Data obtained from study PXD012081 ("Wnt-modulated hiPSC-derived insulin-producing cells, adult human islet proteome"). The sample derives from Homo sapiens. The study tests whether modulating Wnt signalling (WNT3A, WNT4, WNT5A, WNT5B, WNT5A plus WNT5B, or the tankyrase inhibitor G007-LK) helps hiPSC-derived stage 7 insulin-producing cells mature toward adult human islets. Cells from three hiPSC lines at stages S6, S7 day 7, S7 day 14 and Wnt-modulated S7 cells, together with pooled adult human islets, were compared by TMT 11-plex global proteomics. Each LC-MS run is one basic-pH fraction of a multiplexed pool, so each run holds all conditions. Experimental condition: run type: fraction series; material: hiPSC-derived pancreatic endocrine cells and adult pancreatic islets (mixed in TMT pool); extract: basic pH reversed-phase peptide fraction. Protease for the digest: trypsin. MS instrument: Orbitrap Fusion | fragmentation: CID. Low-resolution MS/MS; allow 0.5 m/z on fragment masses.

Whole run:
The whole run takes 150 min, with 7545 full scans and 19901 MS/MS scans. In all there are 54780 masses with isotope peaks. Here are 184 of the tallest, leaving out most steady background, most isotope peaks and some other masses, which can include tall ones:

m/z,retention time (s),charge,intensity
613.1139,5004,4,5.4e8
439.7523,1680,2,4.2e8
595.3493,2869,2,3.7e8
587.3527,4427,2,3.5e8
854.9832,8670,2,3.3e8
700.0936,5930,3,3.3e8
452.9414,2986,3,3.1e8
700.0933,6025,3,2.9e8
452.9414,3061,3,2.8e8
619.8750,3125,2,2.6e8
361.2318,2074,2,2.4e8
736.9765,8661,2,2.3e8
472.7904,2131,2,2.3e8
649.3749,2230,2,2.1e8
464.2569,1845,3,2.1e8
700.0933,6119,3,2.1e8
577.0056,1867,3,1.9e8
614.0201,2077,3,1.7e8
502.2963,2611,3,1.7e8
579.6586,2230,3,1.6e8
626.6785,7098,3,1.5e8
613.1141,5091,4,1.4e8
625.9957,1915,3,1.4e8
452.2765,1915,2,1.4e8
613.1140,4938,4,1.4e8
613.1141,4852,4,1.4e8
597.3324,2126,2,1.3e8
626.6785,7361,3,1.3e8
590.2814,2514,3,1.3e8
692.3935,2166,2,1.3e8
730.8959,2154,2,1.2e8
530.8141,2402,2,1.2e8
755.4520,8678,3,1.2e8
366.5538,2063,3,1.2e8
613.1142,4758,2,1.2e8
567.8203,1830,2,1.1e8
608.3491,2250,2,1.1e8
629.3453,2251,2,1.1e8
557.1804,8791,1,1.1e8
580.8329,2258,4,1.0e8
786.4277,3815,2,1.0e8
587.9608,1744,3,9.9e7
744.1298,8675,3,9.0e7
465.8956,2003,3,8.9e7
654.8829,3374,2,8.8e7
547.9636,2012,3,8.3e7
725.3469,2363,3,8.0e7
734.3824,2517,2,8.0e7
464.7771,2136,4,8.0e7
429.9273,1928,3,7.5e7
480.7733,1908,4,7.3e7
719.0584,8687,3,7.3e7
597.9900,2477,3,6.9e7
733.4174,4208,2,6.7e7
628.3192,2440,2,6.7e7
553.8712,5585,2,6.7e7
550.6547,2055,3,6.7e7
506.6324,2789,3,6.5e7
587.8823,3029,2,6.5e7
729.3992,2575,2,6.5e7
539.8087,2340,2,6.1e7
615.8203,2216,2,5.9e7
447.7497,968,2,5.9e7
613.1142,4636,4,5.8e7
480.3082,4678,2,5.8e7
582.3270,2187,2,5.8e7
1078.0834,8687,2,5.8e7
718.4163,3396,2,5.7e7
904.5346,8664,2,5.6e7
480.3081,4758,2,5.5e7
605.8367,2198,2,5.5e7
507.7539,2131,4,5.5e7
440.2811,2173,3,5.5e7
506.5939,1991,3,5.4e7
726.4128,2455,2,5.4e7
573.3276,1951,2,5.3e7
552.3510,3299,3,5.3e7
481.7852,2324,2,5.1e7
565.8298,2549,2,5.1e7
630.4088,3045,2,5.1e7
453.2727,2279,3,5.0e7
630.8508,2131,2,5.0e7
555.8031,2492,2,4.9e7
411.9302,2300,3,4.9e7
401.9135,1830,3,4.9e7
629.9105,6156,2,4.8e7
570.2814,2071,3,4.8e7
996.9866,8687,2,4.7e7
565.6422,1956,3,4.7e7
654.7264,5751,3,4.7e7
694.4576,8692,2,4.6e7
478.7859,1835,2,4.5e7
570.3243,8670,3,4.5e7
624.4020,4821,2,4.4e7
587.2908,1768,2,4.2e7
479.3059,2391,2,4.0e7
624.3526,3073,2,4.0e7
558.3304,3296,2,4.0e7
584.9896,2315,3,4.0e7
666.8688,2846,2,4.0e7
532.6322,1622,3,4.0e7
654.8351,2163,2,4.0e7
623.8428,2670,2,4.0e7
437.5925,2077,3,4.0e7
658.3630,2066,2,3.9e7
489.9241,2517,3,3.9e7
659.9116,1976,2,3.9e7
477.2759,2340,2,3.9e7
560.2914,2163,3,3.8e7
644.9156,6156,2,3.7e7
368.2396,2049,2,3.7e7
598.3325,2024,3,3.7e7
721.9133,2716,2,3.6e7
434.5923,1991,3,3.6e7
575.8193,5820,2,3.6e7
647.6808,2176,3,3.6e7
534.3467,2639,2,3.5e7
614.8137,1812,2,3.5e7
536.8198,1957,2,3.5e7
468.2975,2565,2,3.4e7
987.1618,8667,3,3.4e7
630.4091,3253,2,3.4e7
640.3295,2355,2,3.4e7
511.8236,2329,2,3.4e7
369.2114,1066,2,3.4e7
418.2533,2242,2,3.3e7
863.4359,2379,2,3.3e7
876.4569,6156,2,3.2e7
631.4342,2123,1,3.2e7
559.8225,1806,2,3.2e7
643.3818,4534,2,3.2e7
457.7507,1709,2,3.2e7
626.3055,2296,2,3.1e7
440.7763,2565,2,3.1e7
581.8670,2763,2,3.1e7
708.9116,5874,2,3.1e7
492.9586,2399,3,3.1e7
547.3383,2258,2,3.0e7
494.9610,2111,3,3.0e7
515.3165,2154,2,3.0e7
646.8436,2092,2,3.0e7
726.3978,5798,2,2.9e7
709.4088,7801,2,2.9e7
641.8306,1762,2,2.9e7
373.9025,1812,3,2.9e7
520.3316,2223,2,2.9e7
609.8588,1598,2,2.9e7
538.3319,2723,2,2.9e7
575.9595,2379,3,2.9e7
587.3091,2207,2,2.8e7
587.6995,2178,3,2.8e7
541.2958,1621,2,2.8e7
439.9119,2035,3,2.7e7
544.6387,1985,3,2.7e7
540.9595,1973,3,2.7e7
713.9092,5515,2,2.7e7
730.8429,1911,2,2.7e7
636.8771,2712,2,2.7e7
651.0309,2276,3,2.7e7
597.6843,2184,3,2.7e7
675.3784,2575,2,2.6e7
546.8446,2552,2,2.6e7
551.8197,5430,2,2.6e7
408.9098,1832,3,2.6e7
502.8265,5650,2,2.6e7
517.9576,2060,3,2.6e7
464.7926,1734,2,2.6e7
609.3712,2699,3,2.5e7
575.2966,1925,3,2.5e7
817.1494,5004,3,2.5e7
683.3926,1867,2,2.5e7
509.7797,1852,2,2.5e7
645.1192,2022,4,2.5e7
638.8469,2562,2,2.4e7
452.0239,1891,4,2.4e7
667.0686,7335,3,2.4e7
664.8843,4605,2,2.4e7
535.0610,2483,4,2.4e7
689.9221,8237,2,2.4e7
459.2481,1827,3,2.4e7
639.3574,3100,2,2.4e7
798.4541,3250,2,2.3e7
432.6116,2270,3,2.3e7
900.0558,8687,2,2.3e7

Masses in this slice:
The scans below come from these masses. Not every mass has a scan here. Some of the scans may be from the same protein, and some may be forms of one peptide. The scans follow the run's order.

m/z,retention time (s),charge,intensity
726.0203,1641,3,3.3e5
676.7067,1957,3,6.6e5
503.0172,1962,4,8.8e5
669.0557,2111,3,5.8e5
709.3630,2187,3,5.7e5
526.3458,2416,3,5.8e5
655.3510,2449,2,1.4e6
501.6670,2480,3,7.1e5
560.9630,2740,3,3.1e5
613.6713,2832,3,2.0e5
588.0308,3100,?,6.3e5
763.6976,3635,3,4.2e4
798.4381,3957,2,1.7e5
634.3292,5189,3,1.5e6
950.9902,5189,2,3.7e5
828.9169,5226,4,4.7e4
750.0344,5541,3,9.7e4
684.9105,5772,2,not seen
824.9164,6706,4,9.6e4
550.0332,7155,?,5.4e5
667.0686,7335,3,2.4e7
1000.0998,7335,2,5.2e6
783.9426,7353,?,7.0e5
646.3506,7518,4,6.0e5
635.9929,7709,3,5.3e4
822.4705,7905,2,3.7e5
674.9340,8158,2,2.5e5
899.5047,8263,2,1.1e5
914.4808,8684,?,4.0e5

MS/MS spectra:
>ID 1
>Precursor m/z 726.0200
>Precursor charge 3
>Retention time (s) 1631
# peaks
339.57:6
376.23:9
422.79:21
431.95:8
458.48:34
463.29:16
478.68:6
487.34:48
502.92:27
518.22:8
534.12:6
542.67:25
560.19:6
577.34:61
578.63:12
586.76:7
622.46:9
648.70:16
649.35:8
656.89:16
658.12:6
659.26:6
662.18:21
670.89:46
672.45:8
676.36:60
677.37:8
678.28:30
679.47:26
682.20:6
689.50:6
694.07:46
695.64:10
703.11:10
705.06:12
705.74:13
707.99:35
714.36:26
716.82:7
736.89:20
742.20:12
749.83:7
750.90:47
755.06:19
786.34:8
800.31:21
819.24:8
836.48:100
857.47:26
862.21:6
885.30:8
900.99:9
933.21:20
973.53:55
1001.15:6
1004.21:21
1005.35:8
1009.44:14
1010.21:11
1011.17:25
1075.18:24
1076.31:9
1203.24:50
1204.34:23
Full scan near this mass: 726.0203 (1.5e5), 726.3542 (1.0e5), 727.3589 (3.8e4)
Fragment assignments: 376.23 y1; 463.29 y2; 577.34 y3; 676.36 y4; 836.48 y5; 973.53 y6; 487.34 y6(2+); 586.76 y8(2+); 622.46 y9(2+); 749.83 y12(2+); 518.22 b2; 678.28 b3; 862.21 b5; 933.21 b6; 502.92 b7(2+); 670.89 b10(2+); 750.90 b11(2+); 800.31 b12(2+); 857.47 b13(2+); 900.99 b14(2+); 560.19 y3-NH3; 677.37 y4 isotope
Proposed sequence: (tmt)-C(cam)QC(cam)PSAAAQHC(cam)VNSK(tmt) (99%)

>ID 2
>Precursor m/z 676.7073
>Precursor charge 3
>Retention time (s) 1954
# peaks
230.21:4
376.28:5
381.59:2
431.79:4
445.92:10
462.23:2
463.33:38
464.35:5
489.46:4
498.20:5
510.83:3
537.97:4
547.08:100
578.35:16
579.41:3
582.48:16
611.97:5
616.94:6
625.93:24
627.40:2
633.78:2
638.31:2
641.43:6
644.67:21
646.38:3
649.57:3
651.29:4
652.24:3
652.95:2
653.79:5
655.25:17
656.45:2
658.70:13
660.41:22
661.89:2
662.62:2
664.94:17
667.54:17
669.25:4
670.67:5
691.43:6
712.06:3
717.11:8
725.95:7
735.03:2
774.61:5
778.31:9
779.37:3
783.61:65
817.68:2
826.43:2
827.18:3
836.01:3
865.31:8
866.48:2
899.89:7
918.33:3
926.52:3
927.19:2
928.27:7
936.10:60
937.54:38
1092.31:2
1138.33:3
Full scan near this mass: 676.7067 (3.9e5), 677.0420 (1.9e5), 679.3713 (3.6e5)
Fragment assignments: 376.28 y1; 463.33 y2; 578.35 y3; 691.43 y4; 778.31 y5; 865.31 y6; 445.92 b4(2+); 547.08 b6(2+); 582.48 b7(2+); 625.93 b8(2+); 725.95 b10(2+); 783.61 b11(2+); 660.41 b9-H2O(2+); 717.11 b10-H2O(2+); 646.38 a2; 464.35 y2 isotope; 579.41 y3 isotope; 779.37 y5 isotope; 866.48 y6 isotope
Proposed sequence: (tmt)-SK(tmt)SESDASSLDSK(tmt) (99%)

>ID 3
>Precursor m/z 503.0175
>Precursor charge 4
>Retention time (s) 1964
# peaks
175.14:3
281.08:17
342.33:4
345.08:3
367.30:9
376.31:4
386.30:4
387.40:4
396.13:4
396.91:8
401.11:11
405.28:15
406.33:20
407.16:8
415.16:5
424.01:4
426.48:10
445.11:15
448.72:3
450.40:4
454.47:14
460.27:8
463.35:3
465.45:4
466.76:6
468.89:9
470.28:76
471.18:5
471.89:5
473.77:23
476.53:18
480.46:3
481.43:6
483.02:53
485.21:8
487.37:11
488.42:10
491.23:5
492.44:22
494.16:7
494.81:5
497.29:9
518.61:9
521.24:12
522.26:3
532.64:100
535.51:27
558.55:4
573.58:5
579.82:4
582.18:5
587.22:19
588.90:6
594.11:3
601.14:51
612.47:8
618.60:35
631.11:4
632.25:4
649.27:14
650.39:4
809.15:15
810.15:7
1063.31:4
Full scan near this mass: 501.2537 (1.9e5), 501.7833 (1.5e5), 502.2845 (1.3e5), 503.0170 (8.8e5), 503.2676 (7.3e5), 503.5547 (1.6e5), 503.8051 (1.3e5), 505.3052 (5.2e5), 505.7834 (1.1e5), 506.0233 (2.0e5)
Fragment assignments: 175.14 y1; 406.33 y3; 521.24 y4; 649.27 y5; 809.15 y6; 405.28 y6(2+); 473.77 y7(2+); 579.82 y9(2+); 587.22 b1; 426.48 b3(2+); 483.02 b4(2+); 532.64 b5(2+); 601.14 b6(2+); 401.11 b6(3+); 454.47 b7(3+); 497.29 b8(3+); 535.51 b9(3+); 632.25 y5-NH3; 407.16 y3 isotope; 522.26 y4 isotope; 650.39 y5 isotope; 810.15 y6 isotope
Proposed sequence: (tmt)-K(tmt)TYIVHC(cam)QDC(cam)AR (99%)

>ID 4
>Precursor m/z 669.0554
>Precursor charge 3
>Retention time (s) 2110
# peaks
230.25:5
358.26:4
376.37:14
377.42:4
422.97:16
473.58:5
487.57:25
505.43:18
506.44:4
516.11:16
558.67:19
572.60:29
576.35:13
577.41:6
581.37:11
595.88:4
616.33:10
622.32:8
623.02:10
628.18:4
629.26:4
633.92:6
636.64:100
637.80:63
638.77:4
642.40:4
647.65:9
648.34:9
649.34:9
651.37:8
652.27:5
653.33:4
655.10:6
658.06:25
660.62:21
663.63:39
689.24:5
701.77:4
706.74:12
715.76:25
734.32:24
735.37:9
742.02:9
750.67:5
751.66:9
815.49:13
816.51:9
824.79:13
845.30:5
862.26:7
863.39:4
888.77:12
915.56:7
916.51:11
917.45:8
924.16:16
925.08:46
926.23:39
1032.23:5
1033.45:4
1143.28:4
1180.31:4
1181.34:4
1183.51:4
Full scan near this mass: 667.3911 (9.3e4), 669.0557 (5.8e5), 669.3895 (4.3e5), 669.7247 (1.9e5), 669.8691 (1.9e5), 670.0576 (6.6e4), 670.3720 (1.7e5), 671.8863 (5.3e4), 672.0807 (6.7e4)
Fragment assignments: 376.37 y1; 505.43 y2; 576.35 y3; 734.32 y5; 581.37 y9(2+); 824.79 y11(2+); 487.57 b4(2+); 516.11 b5(2+); 636.64 b7(2+); 815.49 b11(2+); 706.74 b9-H2O(2+); 742.02 b10-H2O(2+); 422.97 b3(2+) or y6-H2O(2+); 572.60 b6(2+) or y9-H2O(2+); 715.76 b9(2+) or b2; 377.42 y1 isotope; 506.44 y2 isotope; 577.41 y3 isotope; 735.37 y5 isotope
Proposed sequence: (tmt)-QK(tmt)EEGLQASAEK(tmt) (99%)

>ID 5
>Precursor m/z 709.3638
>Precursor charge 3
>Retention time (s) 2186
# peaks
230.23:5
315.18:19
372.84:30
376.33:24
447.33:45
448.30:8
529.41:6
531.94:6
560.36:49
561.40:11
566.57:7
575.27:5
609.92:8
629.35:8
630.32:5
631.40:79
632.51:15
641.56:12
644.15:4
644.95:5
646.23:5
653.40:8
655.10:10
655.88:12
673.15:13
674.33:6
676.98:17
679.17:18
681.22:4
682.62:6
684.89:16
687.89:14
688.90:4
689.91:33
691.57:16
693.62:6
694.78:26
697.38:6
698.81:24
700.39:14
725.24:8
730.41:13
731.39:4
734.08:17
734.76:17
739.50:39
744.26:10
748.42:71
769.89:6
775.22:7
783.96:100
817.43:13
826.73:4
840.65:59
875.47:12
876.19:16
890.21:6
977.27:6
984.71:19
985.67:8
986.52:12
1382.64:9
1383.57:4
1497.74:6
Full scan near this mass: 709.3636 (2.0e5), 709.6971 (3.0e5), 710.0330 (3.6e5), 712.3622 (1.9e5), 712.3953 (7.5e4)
Fragment assignments: 376.33 y1; 447.33 y2; 560.36 y3; 631.40 y4; 730.41 y5; 817.43 y6; 1382.64 y11; 1497.74 y12; 629.35 b3; 315.18 b3(2+); 744.26 b4; 372.84 b4(2+); 531.94 b7(2+); 575.27 b8(2+); 655.10 b9(2+); 698.81 b10(2+); 748.42 b11(2+); 783.96 b12(2+); 840.65 b13(2+); 876.19 b14(2+); 646.23 b9-H2O(2+); 689.91 b10-H2O(2+); 739.50 b11-H2O(2+); 448.30 y2 isotope; 632.51 y4 isotope; 731.39 y5 isotope; 1383.57 y11 isotope
Proposed sequence: (tmt)-RQDDC(cam)TGSC(cam)SVALAK(tmt) (99%)

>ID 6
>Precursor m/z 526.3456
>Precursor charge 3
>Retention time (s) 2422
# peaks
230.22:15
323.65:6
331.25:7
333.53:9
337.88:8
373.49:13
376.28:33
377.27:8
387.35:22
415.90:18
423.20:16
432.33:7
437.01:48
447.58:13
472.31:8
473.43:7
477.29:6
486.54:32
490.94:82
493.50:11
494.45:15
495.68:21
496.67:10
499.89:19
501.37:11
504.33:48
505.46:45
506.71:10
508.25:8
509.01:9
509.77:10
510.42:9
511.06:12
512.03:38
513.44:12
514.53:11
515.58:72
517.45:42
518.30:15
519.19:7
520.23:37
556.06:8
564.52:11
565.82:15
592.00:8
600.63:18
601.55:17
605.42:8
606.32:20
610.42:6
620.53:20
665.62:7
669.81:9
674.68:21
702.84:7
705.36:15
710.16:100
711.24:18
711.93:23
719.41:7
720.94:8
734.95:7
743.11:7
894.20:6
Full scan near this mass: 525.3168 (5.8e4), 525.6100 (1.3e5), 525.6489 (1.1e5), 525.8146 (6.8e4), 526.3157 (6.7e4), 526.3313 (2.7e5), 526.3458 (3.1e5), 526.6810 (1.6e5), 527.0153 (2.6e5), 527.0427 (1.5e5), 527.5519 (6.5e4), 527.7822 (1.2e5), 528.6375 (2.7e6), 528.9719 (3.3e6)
Fragment assignments: 376.28 y1; 606.32 y3; 705.36 y4; 337.88 b2(2+); 387.35 b3(2+); 437.01 b4(2+); 486.54 b5(2+); 477.29 b5-H2O(2+); 377.27 y1 isotope
Proposed sequence: (tmt)-SK(tmt)VVVTEK(tmt) (99%)

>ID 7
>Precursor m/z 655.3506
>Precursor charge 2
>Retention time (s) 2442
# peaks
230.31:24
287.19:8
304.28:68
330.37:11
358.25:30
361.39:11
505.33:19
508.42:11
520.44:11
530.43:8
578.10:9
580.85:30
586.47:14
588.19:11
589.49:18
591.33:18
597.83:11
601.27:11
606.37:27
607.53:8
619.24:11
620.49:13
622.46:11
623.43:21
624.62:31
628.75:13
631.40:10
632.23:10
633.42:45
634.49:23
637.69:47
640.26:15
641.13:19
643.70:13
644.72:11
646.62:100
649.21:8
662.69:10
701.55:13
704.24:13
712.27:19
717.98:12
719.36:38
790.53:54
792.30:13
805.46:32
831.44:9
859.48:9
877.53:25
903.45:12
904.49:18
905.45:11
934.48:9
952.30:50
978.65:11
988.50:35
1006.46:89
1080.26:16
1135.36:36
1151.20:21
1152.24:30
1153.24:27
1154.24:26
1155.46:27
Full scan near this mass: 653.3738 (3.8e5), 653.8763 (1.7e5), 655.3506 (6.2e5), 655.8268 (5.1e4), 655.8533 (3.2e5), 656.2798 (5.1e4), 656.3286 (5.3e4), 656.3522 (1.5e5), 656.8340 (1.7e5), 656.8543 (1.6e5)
Fragment assignments: 304.28 y2; 520.44 y4; 591.33 y5; 704.24 y6; 805.46 y7; 952.30 y8; 358.25 b1; 505.33 b2; 606.37 b3; 719.36 b4; 790.53 b5; 877.53 b6; 1006.46 b7; 1135.36 b8; 934.48 y8-H2O; 701.55 b4-H2O; 859.48 b6-H2O; 988.50 b7-H2O; 330.37 a1; 287.19 y2-NH3 or y5-H2O(2+); 646.62 precursor-H2O(2+); 607.53 b3 isotope
Proposed sequence: (tmt)-QFTIASEER (99%)

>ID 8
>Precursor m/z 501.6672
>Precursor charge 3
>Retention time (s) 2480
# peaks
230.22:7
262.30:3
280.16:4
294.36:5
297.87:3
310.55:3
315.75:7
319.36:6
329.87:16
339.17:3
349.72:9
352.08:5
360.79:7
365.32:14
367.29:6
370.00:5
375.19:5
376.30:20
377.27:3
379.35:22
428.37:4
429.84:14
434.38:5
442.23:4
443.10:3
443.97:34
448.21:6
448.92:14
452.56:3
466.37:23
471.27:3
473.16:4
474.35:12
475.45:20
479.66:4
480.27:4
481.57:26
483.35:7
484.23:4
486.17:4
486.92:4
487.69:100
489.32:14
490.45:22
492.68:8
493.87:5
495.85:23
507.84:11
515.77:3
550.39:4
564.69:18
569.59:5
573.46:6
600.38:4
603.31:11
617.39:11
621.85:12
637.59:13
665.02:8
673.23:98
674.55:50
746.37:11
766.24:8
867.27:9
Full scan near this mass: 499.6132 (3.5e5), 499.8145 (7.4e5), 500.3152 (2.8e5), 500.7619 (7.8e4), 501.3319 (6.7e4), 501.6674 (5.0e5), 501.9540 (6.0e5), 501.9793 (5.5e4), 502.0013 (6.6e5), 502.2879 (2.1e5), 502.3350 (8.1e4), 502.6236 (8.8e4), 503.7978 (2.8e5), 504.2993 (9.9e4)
Fragment assignments: 376.30 y1; 489.32 y2; 617.39 y3; 746.37 y4; 329.87 b2(2+); 379.35 b3(2+); 443.97 b4(2+); 507.84 b5(2+); 564.69 b6(2+); 600.38 y3-NH3; 495.85 precursor-H2O(3+); 377.27 y1 isotope
Proposed sequence: (tmt)-K(tmt)AVEQLK(tmt) (95%)

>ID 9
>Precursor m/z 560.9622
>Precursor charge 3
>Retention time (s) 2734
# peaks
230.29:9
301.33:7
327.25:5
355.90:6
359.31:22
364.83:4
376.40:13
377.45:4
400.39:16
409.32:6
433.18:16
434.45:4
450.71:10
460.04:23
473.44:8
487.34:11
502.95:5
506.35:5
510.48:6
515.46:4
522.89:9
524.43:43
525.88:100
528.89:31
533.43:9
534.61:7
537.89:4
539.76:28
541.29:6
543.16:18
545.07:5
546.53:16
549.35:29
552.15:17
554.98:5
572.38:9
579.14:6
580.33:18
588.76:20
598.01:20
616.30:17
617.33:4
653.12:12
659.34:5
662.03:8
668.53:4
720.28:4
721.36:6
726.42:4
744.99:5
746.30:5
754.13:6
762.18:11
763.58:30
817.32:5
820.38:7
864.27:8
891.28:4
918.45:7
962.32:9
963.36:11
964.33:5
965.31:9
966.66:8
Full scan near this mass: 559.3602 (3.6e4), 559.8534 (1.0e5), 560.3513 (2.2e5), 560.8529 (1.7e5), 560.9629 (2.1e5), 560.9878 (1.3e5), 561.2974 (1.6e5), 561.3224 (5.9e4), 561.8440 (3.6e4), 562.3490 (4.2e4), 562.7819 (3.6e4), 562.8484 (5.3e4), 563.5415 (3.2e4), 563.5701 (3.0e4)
Fragment assignments: 359.31 y3; 487.34 y4; 616.30 y5; 763.58 y6; 433.18 y7(2+); 473.44 b3; 572.38 b4; 659.34 b5; 409.32 b7(2+); 533.43 b9(2+); 598.01 b10(2+); 662.03 b11(2+); 754.13 b13(2+); 546.53 y10-H2O(2+); 400.39 b7-H2O(2+); 524.43 b9-H2O(2+); 653.12 b11-H2O(2+); 617.33 y5 isotope
Proposed sequence: (tmt)-SGVVSSATFEQPSR (99%)

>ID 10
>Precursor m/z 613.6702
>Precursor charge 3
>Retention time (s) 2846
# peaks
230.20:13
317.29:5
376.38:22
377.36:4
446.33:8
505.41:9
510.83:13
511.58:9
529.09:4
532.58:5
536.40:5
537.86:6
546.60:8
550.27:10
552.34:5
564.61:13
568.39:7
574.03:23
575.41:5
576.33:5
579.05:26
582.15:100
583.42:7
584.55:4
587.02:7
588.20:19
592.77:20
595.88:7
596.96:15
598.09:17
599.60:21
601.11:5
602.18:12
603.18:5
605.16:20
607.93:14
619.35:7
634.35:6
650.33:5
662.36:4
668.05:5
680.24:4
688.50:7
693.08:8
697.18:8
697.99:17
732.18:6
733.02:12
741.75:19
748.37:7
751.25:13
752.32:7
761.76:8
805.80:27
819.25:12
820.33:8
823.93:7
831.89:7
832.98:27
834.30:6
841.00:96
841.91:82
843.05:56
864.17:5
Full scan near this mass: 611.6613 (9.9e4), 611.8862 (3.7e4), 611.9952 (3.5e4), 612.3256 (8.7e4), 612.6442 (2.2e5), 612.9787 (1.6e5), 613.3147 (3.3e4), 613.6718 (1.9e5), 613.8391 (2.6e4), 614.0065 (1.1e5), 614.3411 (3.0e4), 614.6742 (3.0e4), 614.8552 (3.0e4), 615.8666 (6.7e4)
Fragment assignments: 505.41 y2; 619.35 y3; 748.37 y4; 819.25 y5; 317.29 b1; 446.33 b2; 680.24 b4; 751.25 b5; 510.83 b7(2+); 546.60 b8(2+); 376.38 y1 or b5(2+); 607.93 precursor-H2O(3+); 752.32 b5 isotope; 820.33 y5 isotope
Proposed sequence: (tmt)-SEFSALRAENEK(tmt) (90%)

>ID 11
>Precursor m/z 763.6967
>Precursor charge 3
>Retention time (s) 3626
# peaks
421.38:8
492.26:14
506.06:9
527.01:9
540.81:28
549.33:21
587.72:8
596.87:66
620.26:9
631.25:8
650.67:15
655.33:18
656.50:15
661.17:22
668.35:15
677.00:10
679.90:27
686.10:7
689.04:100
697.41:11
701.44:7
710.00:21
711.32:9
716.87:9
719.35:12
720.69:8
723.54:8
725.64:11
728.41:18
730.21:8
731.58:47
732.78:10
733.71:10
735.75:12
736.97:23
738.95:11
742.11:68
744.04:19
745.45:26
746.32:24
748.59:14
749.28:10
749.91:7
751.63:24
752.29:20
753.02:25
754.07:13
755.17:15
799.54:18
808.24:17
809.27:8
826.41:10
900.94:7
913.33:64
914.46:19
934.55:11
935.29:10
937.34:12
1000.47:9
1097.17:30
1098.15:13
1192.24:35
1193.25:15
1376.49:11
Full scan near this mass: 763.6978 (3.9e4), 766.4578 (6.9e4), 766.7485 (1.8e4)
Fragment assignments: 492.26 y4; 620.26 y5; 808.24 y7; 937.34 y8; 1192.24 y11; 596.87 y11(2+); 1376.49 y13; 689.04 y13(2+); 655.33 b4; 913.33 b7; 677.00 b12(2+); 1000.47 b18(2+); 587.72 y11-H2O(2+); 631.25 y12-H2O(2+); 826.41 b15-H2O(2+); 809.27 y7 isotope; 914.46 b7 isotope; 1193.25 y11 isotope
Proposed sequence: (tmt)-AAPWGSNPSPSAESTQAMDR (90%)

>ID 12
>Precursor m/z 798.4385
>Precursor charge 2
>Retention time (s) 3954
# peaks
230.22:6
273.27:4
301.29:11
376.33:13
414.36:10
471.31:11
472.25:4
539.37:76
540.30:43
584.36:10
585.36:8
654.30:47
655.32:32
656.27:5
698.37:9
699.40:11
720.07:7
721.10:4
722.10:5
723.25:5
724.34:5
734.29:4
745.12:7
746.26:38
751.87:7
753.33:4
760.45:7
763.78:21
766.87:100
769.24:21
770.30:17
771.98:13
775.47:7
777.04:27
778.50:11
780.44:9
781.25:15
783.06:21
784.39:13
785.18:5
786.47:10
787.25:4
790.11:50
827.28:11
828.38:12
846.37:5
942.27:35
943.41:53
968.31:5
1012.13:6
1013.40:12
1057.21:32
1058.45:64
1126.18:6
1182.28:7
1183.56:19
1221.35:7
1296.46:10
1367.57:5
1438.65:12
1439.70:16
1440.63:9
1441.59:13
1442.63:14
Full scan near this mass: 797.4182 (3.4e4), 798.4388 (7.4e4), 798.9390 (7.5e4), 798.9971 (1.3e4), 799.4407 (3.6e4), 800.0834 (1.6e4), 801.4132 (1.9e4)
Fragment assignments: 376.33 y1; 539.37 y2; 654.30 y3; 769.24 y4; 301.29 b1; 414.36 b2; 471.31 b3; 584.36 b4; 698.37 b5; 827.28 b6; 942.27 b7; 1057.21 b8; 273.27 a1; 472.25 b3 isotope
Proposed sequence: (tmt)-ALGLNEN(deam)DYK(tmt) (98%)

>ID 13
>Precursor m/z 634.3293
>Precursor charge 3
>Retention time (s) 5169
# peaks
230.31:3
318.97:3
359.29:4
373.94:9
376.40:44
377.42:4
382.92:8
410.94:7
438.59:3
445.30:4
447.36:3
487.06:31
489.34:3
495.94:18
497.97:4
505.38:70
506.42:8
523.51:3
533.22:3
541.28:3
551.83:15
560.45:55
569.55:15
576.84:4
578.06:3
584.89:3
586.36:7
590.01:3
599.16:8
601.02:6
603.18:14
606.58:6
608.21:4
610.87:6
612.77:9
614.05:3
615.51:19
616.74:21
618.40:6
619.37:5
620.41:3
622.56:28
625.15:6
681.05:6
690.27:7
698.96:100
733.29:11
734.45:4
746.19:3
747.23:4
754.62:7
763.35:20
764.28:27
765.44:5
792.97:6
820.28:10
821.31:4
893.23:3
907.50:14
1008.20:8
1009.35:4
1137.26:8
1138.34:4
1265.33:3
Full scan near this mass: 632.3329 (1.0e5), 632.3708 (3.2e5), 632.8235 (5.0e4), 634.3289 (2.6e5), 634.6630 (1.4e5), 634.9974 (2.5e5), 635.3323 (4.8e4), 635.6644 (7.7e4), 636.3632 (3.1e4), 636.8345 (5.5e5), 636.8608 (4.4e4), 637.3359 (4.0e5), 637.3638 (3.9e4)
Fragment assignments: 376.40 y1; 505.38 y2; 764.28 y4; 893.23 y5; 541.28 y7(2+); 584.89 y8(2+); 586.36 b3; 733.29 b4; 820.28 b5; 907.50 b6; 1137.26 b8; 569.55 b8(2+); 698.96 b10(2+); 763.35 b11(2+); 746.19 y4-H2O; 747.23 y4-NH3; 495.94 b7-H2O(2+); 560.45 b8-H2O(2+); 377.42 y1 isotope; 506.42 y2 isotope; 734.45 b4 isotope; 765.44 y4 isotope; 821.31 b5 isotope; 1138.34 b8 isotope
Proposed sequence: (tmt)-ELNFSSTEQMEK(tmt) (99%)

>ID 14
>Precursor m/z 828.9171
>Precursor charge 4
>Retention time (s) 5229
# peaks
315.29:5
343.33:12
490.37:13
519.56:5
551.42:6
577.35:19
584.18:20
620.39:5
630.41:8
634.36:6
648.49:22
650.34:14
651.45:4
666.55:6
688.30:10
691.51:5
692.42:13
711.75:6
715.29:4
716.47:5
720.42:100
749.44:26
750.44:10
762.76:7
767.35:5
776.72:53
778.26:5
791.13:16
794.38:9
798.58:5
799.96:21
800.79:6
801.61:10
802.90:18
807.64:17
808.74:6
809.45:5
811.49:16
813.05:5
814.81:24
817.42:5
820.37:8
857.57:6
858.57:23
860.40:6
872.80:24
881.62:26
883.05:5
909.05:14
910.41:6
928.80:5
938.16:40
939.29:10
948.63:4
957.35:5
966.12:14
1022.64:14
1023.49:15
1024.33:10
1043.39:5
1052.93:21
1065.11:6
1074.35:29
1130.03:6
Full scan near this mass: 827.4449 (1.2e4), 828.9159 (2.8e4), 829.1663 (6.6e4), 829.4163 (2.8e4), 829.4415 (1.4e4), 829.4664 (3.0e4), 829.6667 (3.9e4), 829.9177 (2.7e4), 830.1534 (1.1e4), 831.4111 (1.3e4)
Fragment assignments: 715.29 y4; 776.72 y11(2+); 966.12 y14(2+); 1023.49 y15(2+); 1074.35 y16(2+); 551.42 b3; 650.34 b4; 749.44 b5; 634.36 b9(2+); 799.96 b12(2+); 881.62 b13(2+); 938.16 b14(2+); 651.45 b4 isotope; 750.44 b5 isotope
Proposed sequence: (tmt)-HAIVVC(cam)QETDDTYIPLNHM(ox)DPNQK(tmt) (99%)

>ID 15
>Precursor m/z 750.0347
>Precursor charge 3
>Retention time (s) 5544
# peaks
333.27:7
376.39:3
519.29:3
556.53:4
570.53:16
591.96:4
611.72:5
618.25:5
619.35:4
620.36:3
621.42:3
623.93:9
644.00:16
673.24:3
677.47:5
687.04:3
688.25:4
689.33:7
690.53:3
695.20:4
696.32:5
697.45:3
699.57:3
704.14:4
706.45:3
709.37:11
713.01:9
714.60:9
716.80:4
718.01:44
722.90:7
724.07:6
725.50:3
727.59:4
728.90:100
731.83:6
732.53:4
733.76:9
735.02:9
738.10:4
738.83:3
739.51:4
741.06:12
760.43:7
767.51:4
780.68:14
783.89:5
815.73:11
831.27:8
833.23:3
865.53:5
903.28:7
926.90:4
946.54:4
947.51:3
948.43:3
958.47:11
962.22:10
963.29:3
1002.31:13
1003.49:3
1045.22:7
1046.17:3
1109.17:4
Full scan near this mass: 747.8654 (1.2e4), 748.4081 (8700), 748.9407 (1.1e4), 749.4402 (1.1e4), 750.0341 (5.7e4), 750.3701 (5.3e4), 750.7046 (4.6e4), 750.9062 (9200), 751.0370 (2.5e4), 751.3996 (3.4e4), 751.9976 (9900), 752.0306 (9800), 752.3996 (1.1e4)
Fragment assignments: 618.25 y6; 689.33 y7; 831.27 y9; 962.22 y10; 623.93 y12(2+); 673.24 y13(2+); 688.25 b4; 903.28 b6; 1002.31 b7; 570.53 b8(2+); 644.00 b9(2+); 709.37 b10(2+); 815.73 b13(2+); 958.47 b16(2+); 780.68 y15(2+) or b12(2+); 690.53 y7 isotope; 963.29 y10 isotope; 1003.49 b7 isotope
Proposed sequence: (tmt)-ELSESQVHM(ox)MAAAVADGTR (95%)

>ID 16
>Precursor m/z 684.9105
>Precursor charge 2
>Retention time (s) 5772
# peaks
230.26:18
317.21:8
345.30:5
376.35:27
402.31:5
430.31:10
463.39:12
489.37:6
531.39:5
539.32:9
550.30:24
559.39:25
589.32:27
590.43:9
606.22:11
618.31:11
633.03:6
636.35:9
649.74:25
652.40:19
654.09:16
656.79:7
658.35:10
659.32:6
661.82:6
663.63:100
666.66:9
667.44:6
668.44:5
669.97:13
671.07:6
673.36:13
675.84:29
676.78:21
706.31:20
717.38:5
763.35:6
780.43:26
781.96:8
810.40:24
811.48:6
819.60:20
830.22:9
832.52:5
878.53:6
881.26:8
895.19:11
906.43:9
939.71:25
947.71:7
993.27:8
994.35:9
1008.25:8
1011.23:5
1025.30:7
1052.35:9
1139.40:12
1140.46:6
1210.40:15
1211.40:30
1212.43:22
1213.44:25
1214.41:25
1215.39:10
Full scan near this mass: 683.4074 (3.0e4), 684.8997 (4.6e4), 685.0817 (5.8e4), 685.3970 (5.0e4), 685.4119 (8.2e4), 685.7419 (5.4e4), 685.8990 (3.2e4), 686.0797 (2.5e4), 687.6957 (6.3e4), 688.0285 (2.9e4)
Fragment assignments: 376.35 y1; 463.39 y2; 550.30 y3; 663.63 y4; 810.40 y5; 939.71 y6; 317.21 b1; 430.31 b2; 559.39 b3; 706.31 b4; 819.60 b5; 906.43 b6; 402.31 a2; 531.39 a3; 878.53 a6; 675.84 precursor-H2O(2+); 811.48 y5 isotope
Proposed sequence: (tmt)-SIEFLSSK(tmt) (99%)

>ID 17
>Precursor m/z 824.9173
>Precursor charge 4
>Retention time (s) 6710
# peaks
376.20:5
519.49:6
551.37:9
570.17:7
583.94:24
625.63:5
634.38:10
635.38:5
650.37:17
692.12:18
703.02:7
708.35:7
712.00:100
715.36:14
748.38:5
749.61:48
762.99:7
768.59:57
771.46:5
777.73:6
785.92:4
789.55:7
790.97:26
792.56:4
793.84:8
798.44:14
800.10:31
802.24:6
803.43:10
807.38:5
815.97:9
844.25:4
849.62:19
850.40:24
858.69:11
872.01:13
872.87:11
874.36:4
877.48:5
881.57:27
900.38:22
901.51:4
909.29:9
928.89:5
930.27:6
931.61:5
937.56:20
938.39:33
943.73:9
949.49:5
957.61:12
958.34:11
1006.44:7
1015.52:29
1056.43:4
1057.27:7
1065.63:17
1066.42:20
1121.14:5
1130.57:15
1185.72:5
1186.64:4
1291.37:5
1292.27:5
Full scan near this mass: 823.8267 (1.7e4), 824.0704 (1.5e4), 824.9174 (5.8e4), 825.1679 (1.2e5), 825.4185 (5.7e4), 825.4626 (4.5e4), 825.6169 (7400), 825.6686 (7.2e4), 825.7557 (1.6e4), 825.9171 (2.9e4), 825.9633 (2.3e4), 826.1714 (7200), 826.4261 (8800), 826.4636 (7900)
Compared with scan 14, this peptide measures about 16.00 Da lighter. Recurring here: scan 14's b3, b4, b9(2+), b12(2+), b13(2+), b14(2+) and y4. Shifted by that mass, divided by the ion's charge: scan 14's y11(2+) to 768.59, y14(2+) to 958.34, y15(2+) to 1015.52, y16(2+) to 1066.42.
Fragment assignments: 376.20 y1; 715.36 y4; 712.00 y10(2+); 768.59 y11(2+); 900.38 y13(2+); 958.34 y14(2+); 1015.52 y15(2+); 1066.42 y16(2+); 1130.57 y17(2+); 551.37 b3; 650.37 b4; 909.29 b6; 519.49 b7(2+); 583.94 b8(2+); 634.38 b9(2+); 692.12 b10(2+); 800.10 b12(2+); 881.57 b13(2+); 938.39 b14(2+); 749.61 b11(2+) or b5; 790.97 b12-H2O(2+) or y18-H2O(3+); 850.40 y12(2+) or y19(3+)
Proposed sequence: (tmt)-HAIVVC(cam)QETDDTYIPLNHMDPNQK(tmt) (99%)

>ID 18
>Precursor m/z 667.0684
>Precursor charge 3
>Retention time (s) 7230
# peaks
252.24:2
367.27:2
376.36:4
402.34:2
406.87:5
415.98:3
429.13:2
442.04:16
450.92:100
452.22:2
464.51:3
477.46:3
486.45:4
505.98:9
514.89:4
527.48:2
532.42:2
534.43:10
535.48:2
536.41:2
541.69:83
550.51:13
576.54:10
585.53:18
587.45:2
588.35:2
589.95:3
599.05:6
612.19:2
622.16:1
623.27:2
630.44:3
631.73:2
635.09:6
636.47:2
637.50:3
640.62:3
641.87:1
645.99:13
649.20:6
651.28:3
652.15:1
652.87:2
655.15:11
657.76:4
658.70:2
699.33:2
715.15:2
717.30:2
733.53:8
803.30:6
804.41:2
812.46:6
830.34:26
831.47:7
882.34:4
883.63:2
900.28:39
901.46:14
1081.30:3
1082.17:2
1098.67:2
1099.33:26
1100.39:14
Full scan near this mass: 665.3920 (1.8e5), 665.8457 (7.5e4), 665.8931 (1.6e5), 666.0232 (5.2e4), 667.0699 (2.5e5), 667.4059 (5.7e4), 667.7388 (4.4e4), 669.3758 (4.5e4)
Fragment assignments: 534.43 y3; 635.09 y4; 803.30 y6; 900.28 y7; 450.92 y7(2+); 486.45 y8(2+); 585.53 y10(2+); 415.98 b2; 630.44 b4; 717.30 b5; 830.34 b6; 514.89 b8(2+); 1099.33 b9; 550.51 b9(2+); 882.34 y7-H2O; 505.98 b8-H2O(2+); 541.69 b9-H2O(2+); 576.54 y10-H2O(2+) or y10-NH3(2+); 535.48 y3 isotope; 804.41 y6 isotope; 831.47 b6 isotope; 901.46 y7 isotope; 1100.39 b9 isotope
Proposed sequence: (tmt)-VSTISLPTAPPATGTK(tmt) (99%)

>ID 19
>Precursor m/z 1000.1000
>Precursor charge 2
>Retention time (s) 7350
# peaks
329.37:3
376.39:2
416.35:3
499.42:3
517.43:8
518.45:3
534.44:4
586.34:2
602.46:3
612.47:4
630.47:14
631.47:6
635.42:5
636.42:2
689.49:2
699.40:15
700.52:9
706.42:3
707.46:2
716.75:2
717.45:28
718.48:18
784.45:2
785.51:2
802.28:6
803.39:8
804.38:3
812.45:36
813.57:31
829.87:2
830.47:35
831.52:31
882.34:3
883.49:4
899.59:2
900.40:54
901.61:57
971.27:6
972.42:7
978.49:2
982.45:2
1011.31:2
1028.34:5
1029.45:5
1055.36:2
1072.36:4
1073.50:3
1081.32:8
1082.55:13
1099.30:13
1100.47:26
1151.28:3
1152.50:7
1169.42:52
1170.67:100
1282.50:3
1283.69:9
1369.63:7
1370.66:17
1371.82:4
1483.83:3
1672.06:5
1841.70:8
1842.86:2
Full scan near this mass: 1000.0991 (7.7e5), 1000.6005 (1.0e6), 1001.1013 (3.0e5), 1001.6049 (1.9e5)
The same neutral mass as scan 18, in a different charge state, but 2 min later. Shared peaks include that scan's b4, b5, b6, b9, y3, y4, y6 and y7.
Fragment assignments: 534.44 y3; 635.42 y4; 706.42 y5; 803.39 y6; 900.40 y7; 1072.36 y9; 1169.42 y10; 1282.50 y11; 1369.63 y12; 329.37 b1; 416.35 b2; 630.47 b4; 717.45 b5; 830.47 b6; 1028.34 b8; 1099.30 b9; 785.51 y6-H2O; 882.34 y7-H2O; 883.49 y7-NH3; 1152.50 y10-NH3; 499.42 b3-H2O; 612.47 b4-H2O; 699.40 b5-H2O; 812.45 b6-H2O; 1081.32 b9-H2O; 1082.55 b9-NH3; 602.46 a4; 802.28 a6; 631.47 b4 isotope; 636.42 y4 isotope; 700.52 b5-H2O isotope; 804.38 y6 isotope; 1073.50 y9 isotope
Proposed sequence: (tmt)-VSTISLPTAPPATGTK(tmt) (99%)

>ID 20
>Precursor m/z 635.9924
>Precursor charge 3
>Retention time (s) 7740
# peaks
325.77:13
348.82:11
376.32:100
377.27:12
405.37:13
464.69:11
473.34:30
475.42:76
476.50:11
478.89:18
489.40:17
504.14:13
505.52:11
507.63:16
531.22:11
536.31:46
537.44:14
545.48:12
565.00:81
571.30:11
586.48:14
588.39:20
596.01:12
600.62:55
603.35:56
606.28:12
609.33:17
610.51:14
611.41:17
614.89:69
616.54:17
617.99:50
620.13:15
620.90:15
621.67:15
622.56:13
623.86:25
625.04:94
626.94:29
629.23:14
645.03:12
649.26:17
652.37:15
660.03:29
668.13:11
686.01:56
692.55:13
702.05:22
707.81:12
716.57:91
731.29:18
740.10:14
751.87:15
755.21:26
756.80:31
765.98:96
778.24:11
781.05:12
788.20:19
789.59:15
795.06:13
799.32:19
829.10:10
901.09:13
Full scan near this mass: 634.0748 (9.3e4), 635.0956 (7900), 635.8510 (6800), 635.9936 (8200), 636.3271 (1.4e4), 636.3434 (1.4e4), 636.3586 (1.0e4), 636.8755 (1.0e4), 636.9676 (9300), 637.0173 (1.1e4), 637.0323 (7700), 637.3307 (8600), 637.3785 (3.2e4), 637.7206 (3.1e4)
Fragment assignments: 376.32 y1; 475.42 y2; 588.39 y3; 716.57 y4; 652.37 y9(2+); 702.05 y10(2+); 603.35 b5; 660.03 b11(2+); 765.98 y11(2+) or b13(2+); 377.27 y1 isotope; 476.50 y2 isotope
Proposed sequence: (ac)-AM(ox)DQVNALC(cam)EQLVK(tmt) (99%)

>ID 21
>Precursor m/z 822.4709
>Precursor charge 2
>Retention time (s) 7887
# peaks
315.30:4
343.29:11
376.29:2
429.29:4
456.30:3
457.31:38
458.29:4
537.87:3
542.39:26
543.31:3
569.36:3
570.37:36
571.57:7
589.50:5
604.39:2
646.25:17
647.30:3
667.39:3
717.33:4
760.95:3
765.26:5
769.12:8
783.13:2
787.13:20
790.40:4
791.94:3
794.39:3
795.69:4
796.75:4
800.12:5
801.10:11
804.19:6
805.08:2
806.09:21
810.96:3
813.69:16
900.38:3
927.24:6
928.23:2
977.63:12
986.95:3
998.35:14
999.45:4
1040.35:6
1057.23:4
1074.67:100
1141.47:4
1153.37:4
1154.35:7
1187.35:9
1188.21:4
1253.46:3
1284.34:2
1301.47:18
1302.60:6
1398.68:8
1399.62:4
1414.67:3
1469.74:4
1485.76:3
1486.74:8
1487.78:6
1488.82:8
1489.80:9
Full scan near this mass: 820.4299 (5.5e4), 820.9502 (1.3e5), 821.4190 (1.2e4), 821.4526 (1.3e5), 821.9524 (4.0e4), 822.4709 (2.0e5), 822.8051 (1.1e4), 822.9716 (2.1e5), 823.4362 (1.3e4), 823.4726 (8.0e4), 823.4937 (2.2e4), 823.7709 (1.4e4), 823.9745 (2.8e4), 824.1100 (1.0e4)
Fragment assignments: 604.39 y5; 717.33 y6; 977.63 y8; 1074.67 y9; 537.87 y9(2+); 1187.35 y10; 1301.47 y11; 343.29 b1; 457.31 b2; 570.37 b3; 667.39 b4; 1141.47 b8; 1398.68 b10; 1469.74 b11; 315.30 a1; 429.29 a2; 542.39 a3; 813.69 precursor-H2O(2+); 458.29 b2 isotope; 1188.21 y10 isotope; 1302.60 y11 isotope; 1399.62 b10 isotope
Proposed sequence: (tmt)-LNLPPYLTQEAR (99%)

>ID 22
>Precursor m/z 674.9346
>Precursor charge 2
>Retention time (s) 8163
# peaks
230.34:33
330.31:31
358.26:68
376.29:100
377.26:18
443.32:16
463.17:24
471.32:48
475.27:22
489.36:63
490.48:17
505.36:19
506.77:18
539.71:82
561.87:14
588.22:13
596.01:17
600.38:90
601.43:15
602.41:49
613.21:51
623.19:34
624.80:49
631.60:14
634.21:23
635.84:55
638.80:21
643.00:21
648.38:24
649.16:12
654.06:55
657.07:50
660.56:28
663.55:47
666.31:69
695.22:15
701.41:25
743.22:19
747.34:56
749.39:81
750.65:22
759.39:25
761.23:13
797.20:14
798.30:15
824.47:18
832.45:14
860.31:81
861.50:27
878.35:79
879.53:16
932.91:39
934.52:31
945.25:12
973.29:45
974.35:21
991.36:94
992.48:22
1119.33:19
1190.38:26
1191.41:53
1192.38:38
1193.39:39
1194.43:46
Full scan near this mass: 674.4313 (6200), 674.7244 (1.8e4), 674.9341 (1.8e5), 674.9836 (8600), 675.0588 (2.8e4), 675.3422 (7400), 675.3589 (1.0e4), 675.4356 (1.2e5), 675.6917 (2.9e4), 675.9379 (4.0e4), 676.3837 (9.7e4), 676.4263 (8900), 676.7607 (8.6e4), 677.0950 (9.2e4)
Fragment assignments: 376.29 y1; 489.36 y2; 602.41 y3; 749.39 y4; 878.35 y5; 991.36 y6; 358.26 b1; 471.32 b2; 600.38 b3; 747.34 b4; 860.31 b5; 330.31 a1; 443.32 a2; 666.31 precursor-H2O(2+); 377.26 y1 isotope; 490.48 y2 isotope; 601.43 b3 isotope; 861.50 b5 isotope; 879.53 y5 isotope; 992.48 y6 isotope
Proposed sequence: (tmt)-QIEFIIK(tmt) (99%)

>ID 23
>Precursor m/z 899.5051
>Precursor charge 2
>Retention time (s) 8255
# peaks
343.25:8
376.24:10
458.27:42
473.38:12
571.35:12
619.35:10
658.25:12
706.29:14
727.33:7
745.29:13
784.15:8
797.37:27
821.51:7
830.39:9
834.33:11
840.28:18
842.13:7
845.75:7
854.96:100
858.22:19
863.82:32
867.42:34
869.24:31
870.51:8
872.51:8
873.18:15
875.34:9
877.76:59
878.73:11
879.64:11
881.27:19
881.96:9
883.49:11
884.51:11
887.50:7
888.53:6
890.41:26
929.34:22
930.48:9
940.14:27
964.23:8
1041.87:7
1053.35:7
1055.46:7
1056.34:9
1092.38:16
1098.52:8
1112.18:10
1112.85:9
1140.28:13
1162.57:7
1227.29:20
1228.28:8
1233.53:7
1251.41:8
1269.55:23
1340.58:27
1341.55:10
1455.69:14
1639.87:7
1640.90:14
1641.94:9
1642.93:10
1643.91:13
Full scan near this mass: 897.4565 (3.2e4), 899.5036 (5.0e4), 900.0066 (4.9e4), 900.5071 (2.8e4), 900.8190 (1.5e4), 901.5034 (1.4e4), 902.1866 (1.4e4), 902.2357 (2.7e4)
Fragment assignments: 619.35 y4; 706.29 y5; 869.24 y6; 940.14 y7; 1053.35 y8; 1140.28 y9; 1227.29 y10; 1340.58 y11; 1455.69 y12; 343.25 b1; 458.27 b2; 571.35 b3; 658.25 b4; 745.29 b5; 858.22 b6; 929.34 b7; 1092.38 b8; 797.37 b11(2+); 854.96 b12(2+); 727.33 b5-H2O; 840.28 b6-H2O; 890.41 precursor-H2O(2+); 930.48 b7 isotope; 1228.28 y10 isotope; 1341.55 y11 isotope
Proposed sequence: (tmt)-LDLSSLAYSGK(tmt)DA (99%)

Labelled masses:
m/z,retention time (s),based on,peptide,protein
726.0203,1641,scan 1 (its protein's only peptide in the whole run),(tmt)-C(cam)QC(cam)PSAAAQHC(cam)VNSK(tmt),ITGB8 (rests on one peptide)
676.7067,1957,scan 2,(tmt)-SK(tmt)SESDASSLDSK(tmt),ANK2
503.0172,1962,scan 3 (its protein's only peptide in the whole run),(tmt)-K(tmt)TYIVHC(cam)QDC(cam)AR,KDM6A (rests on one peptide)
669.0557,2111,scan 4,(tmt)-QK(tmt)EEGLQASAEK(tmt),ANK2
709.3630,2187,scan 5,(tmt)-RQDDC(cam)TGSC(cam)SVALAK(tmt),ANK2
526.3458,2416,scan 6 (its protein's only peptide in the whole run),(tmt)-SK(tmt)VVVTEK(tmt),NAP1L4 (rests on one peptide)
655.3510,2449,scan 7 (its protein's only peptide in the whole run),(tmt)-QFTIASEER,SESTD1 (rests on one peptide)
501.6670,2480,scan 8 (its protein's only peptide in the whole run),(tmt)-K(tmt)AVEQLK(tmt),GNG4 (rests on one peptide)
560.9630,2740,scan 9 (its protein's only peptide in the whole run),(tmt)-SGVVSSATFEQPSR,PGS1 (rests on one peptide)
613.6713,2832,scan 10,(tmt)-SEFSALRAENEK(tmt),MCUR1
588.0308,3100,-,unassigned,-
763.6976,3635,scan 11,(tmt)-AAPWGSNPSPSAESTQAMDR,DOCK7
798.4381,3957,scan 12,(tmt)-ALGLNEN(deam)DYK(tmt),MYO6
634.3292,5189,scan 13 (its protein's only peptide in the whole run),(tmt)-ELNFSSTEQMEK(tmt),PDE6D (rests on one peptide)
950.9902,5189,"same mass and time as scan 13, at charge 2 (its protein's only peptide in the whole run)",(tmt)-ELNFSSTEQMEK(tmt),PDE6D (rests on one peptide)
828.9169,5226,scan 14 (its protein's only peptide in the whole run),(tmt)-HAIVVC(cam)QETDDTYIPLNHM(ox)DPNQK(tmt),DHTKD1 (rests on one peptide)
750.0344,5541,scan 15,(tmt)-ELSESQVHM(ox)MAAAVADGTR,AKAP12
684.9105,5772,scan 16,(tmt)-SIEFLSSK(tmt),MTO1
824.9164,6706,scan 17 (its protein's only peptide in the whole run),(tmt)-HAIVVC(cam)QETDDTYIPLNHMDPNQK(tmt),DHTKD1 (rests on one peptide)
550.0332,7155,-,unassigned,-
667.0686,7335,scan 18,(tmt)-VSTISLPTAPPATGTK(tmt),PRSS1
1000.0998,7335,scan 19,(tmt)-VSTISLPTAPPATGTK(tmt),PRSS1
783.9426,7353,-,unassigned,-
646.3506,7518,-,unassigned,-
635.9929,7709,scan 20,(ac)-AM(ox)DQVNALC(cam)EQLVK(tmt),XPO5
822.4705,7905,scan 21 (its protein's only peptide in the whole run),(tmt)-LNLPPYLTQEAR,RPS6KB1 (rests on one peptide)
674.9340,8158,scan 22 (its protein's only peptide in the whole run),(tmt)-QIEFIIK(tmt),ARMC9 (rests on one peptide)
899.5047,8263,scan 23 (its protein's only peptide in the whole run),(tmt)-LDLSSLAYSGK(tmt)DA,FXN (rests on one peptide)
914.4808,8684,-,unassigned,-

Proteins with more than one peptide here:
- Scans 2, 4 and 5: 3 peptides of Ankyrin-2 (ANK2, Q01484). These scans cover residues 1714-1725, 2323-2337 and 3388-3400 of its 3957 residues.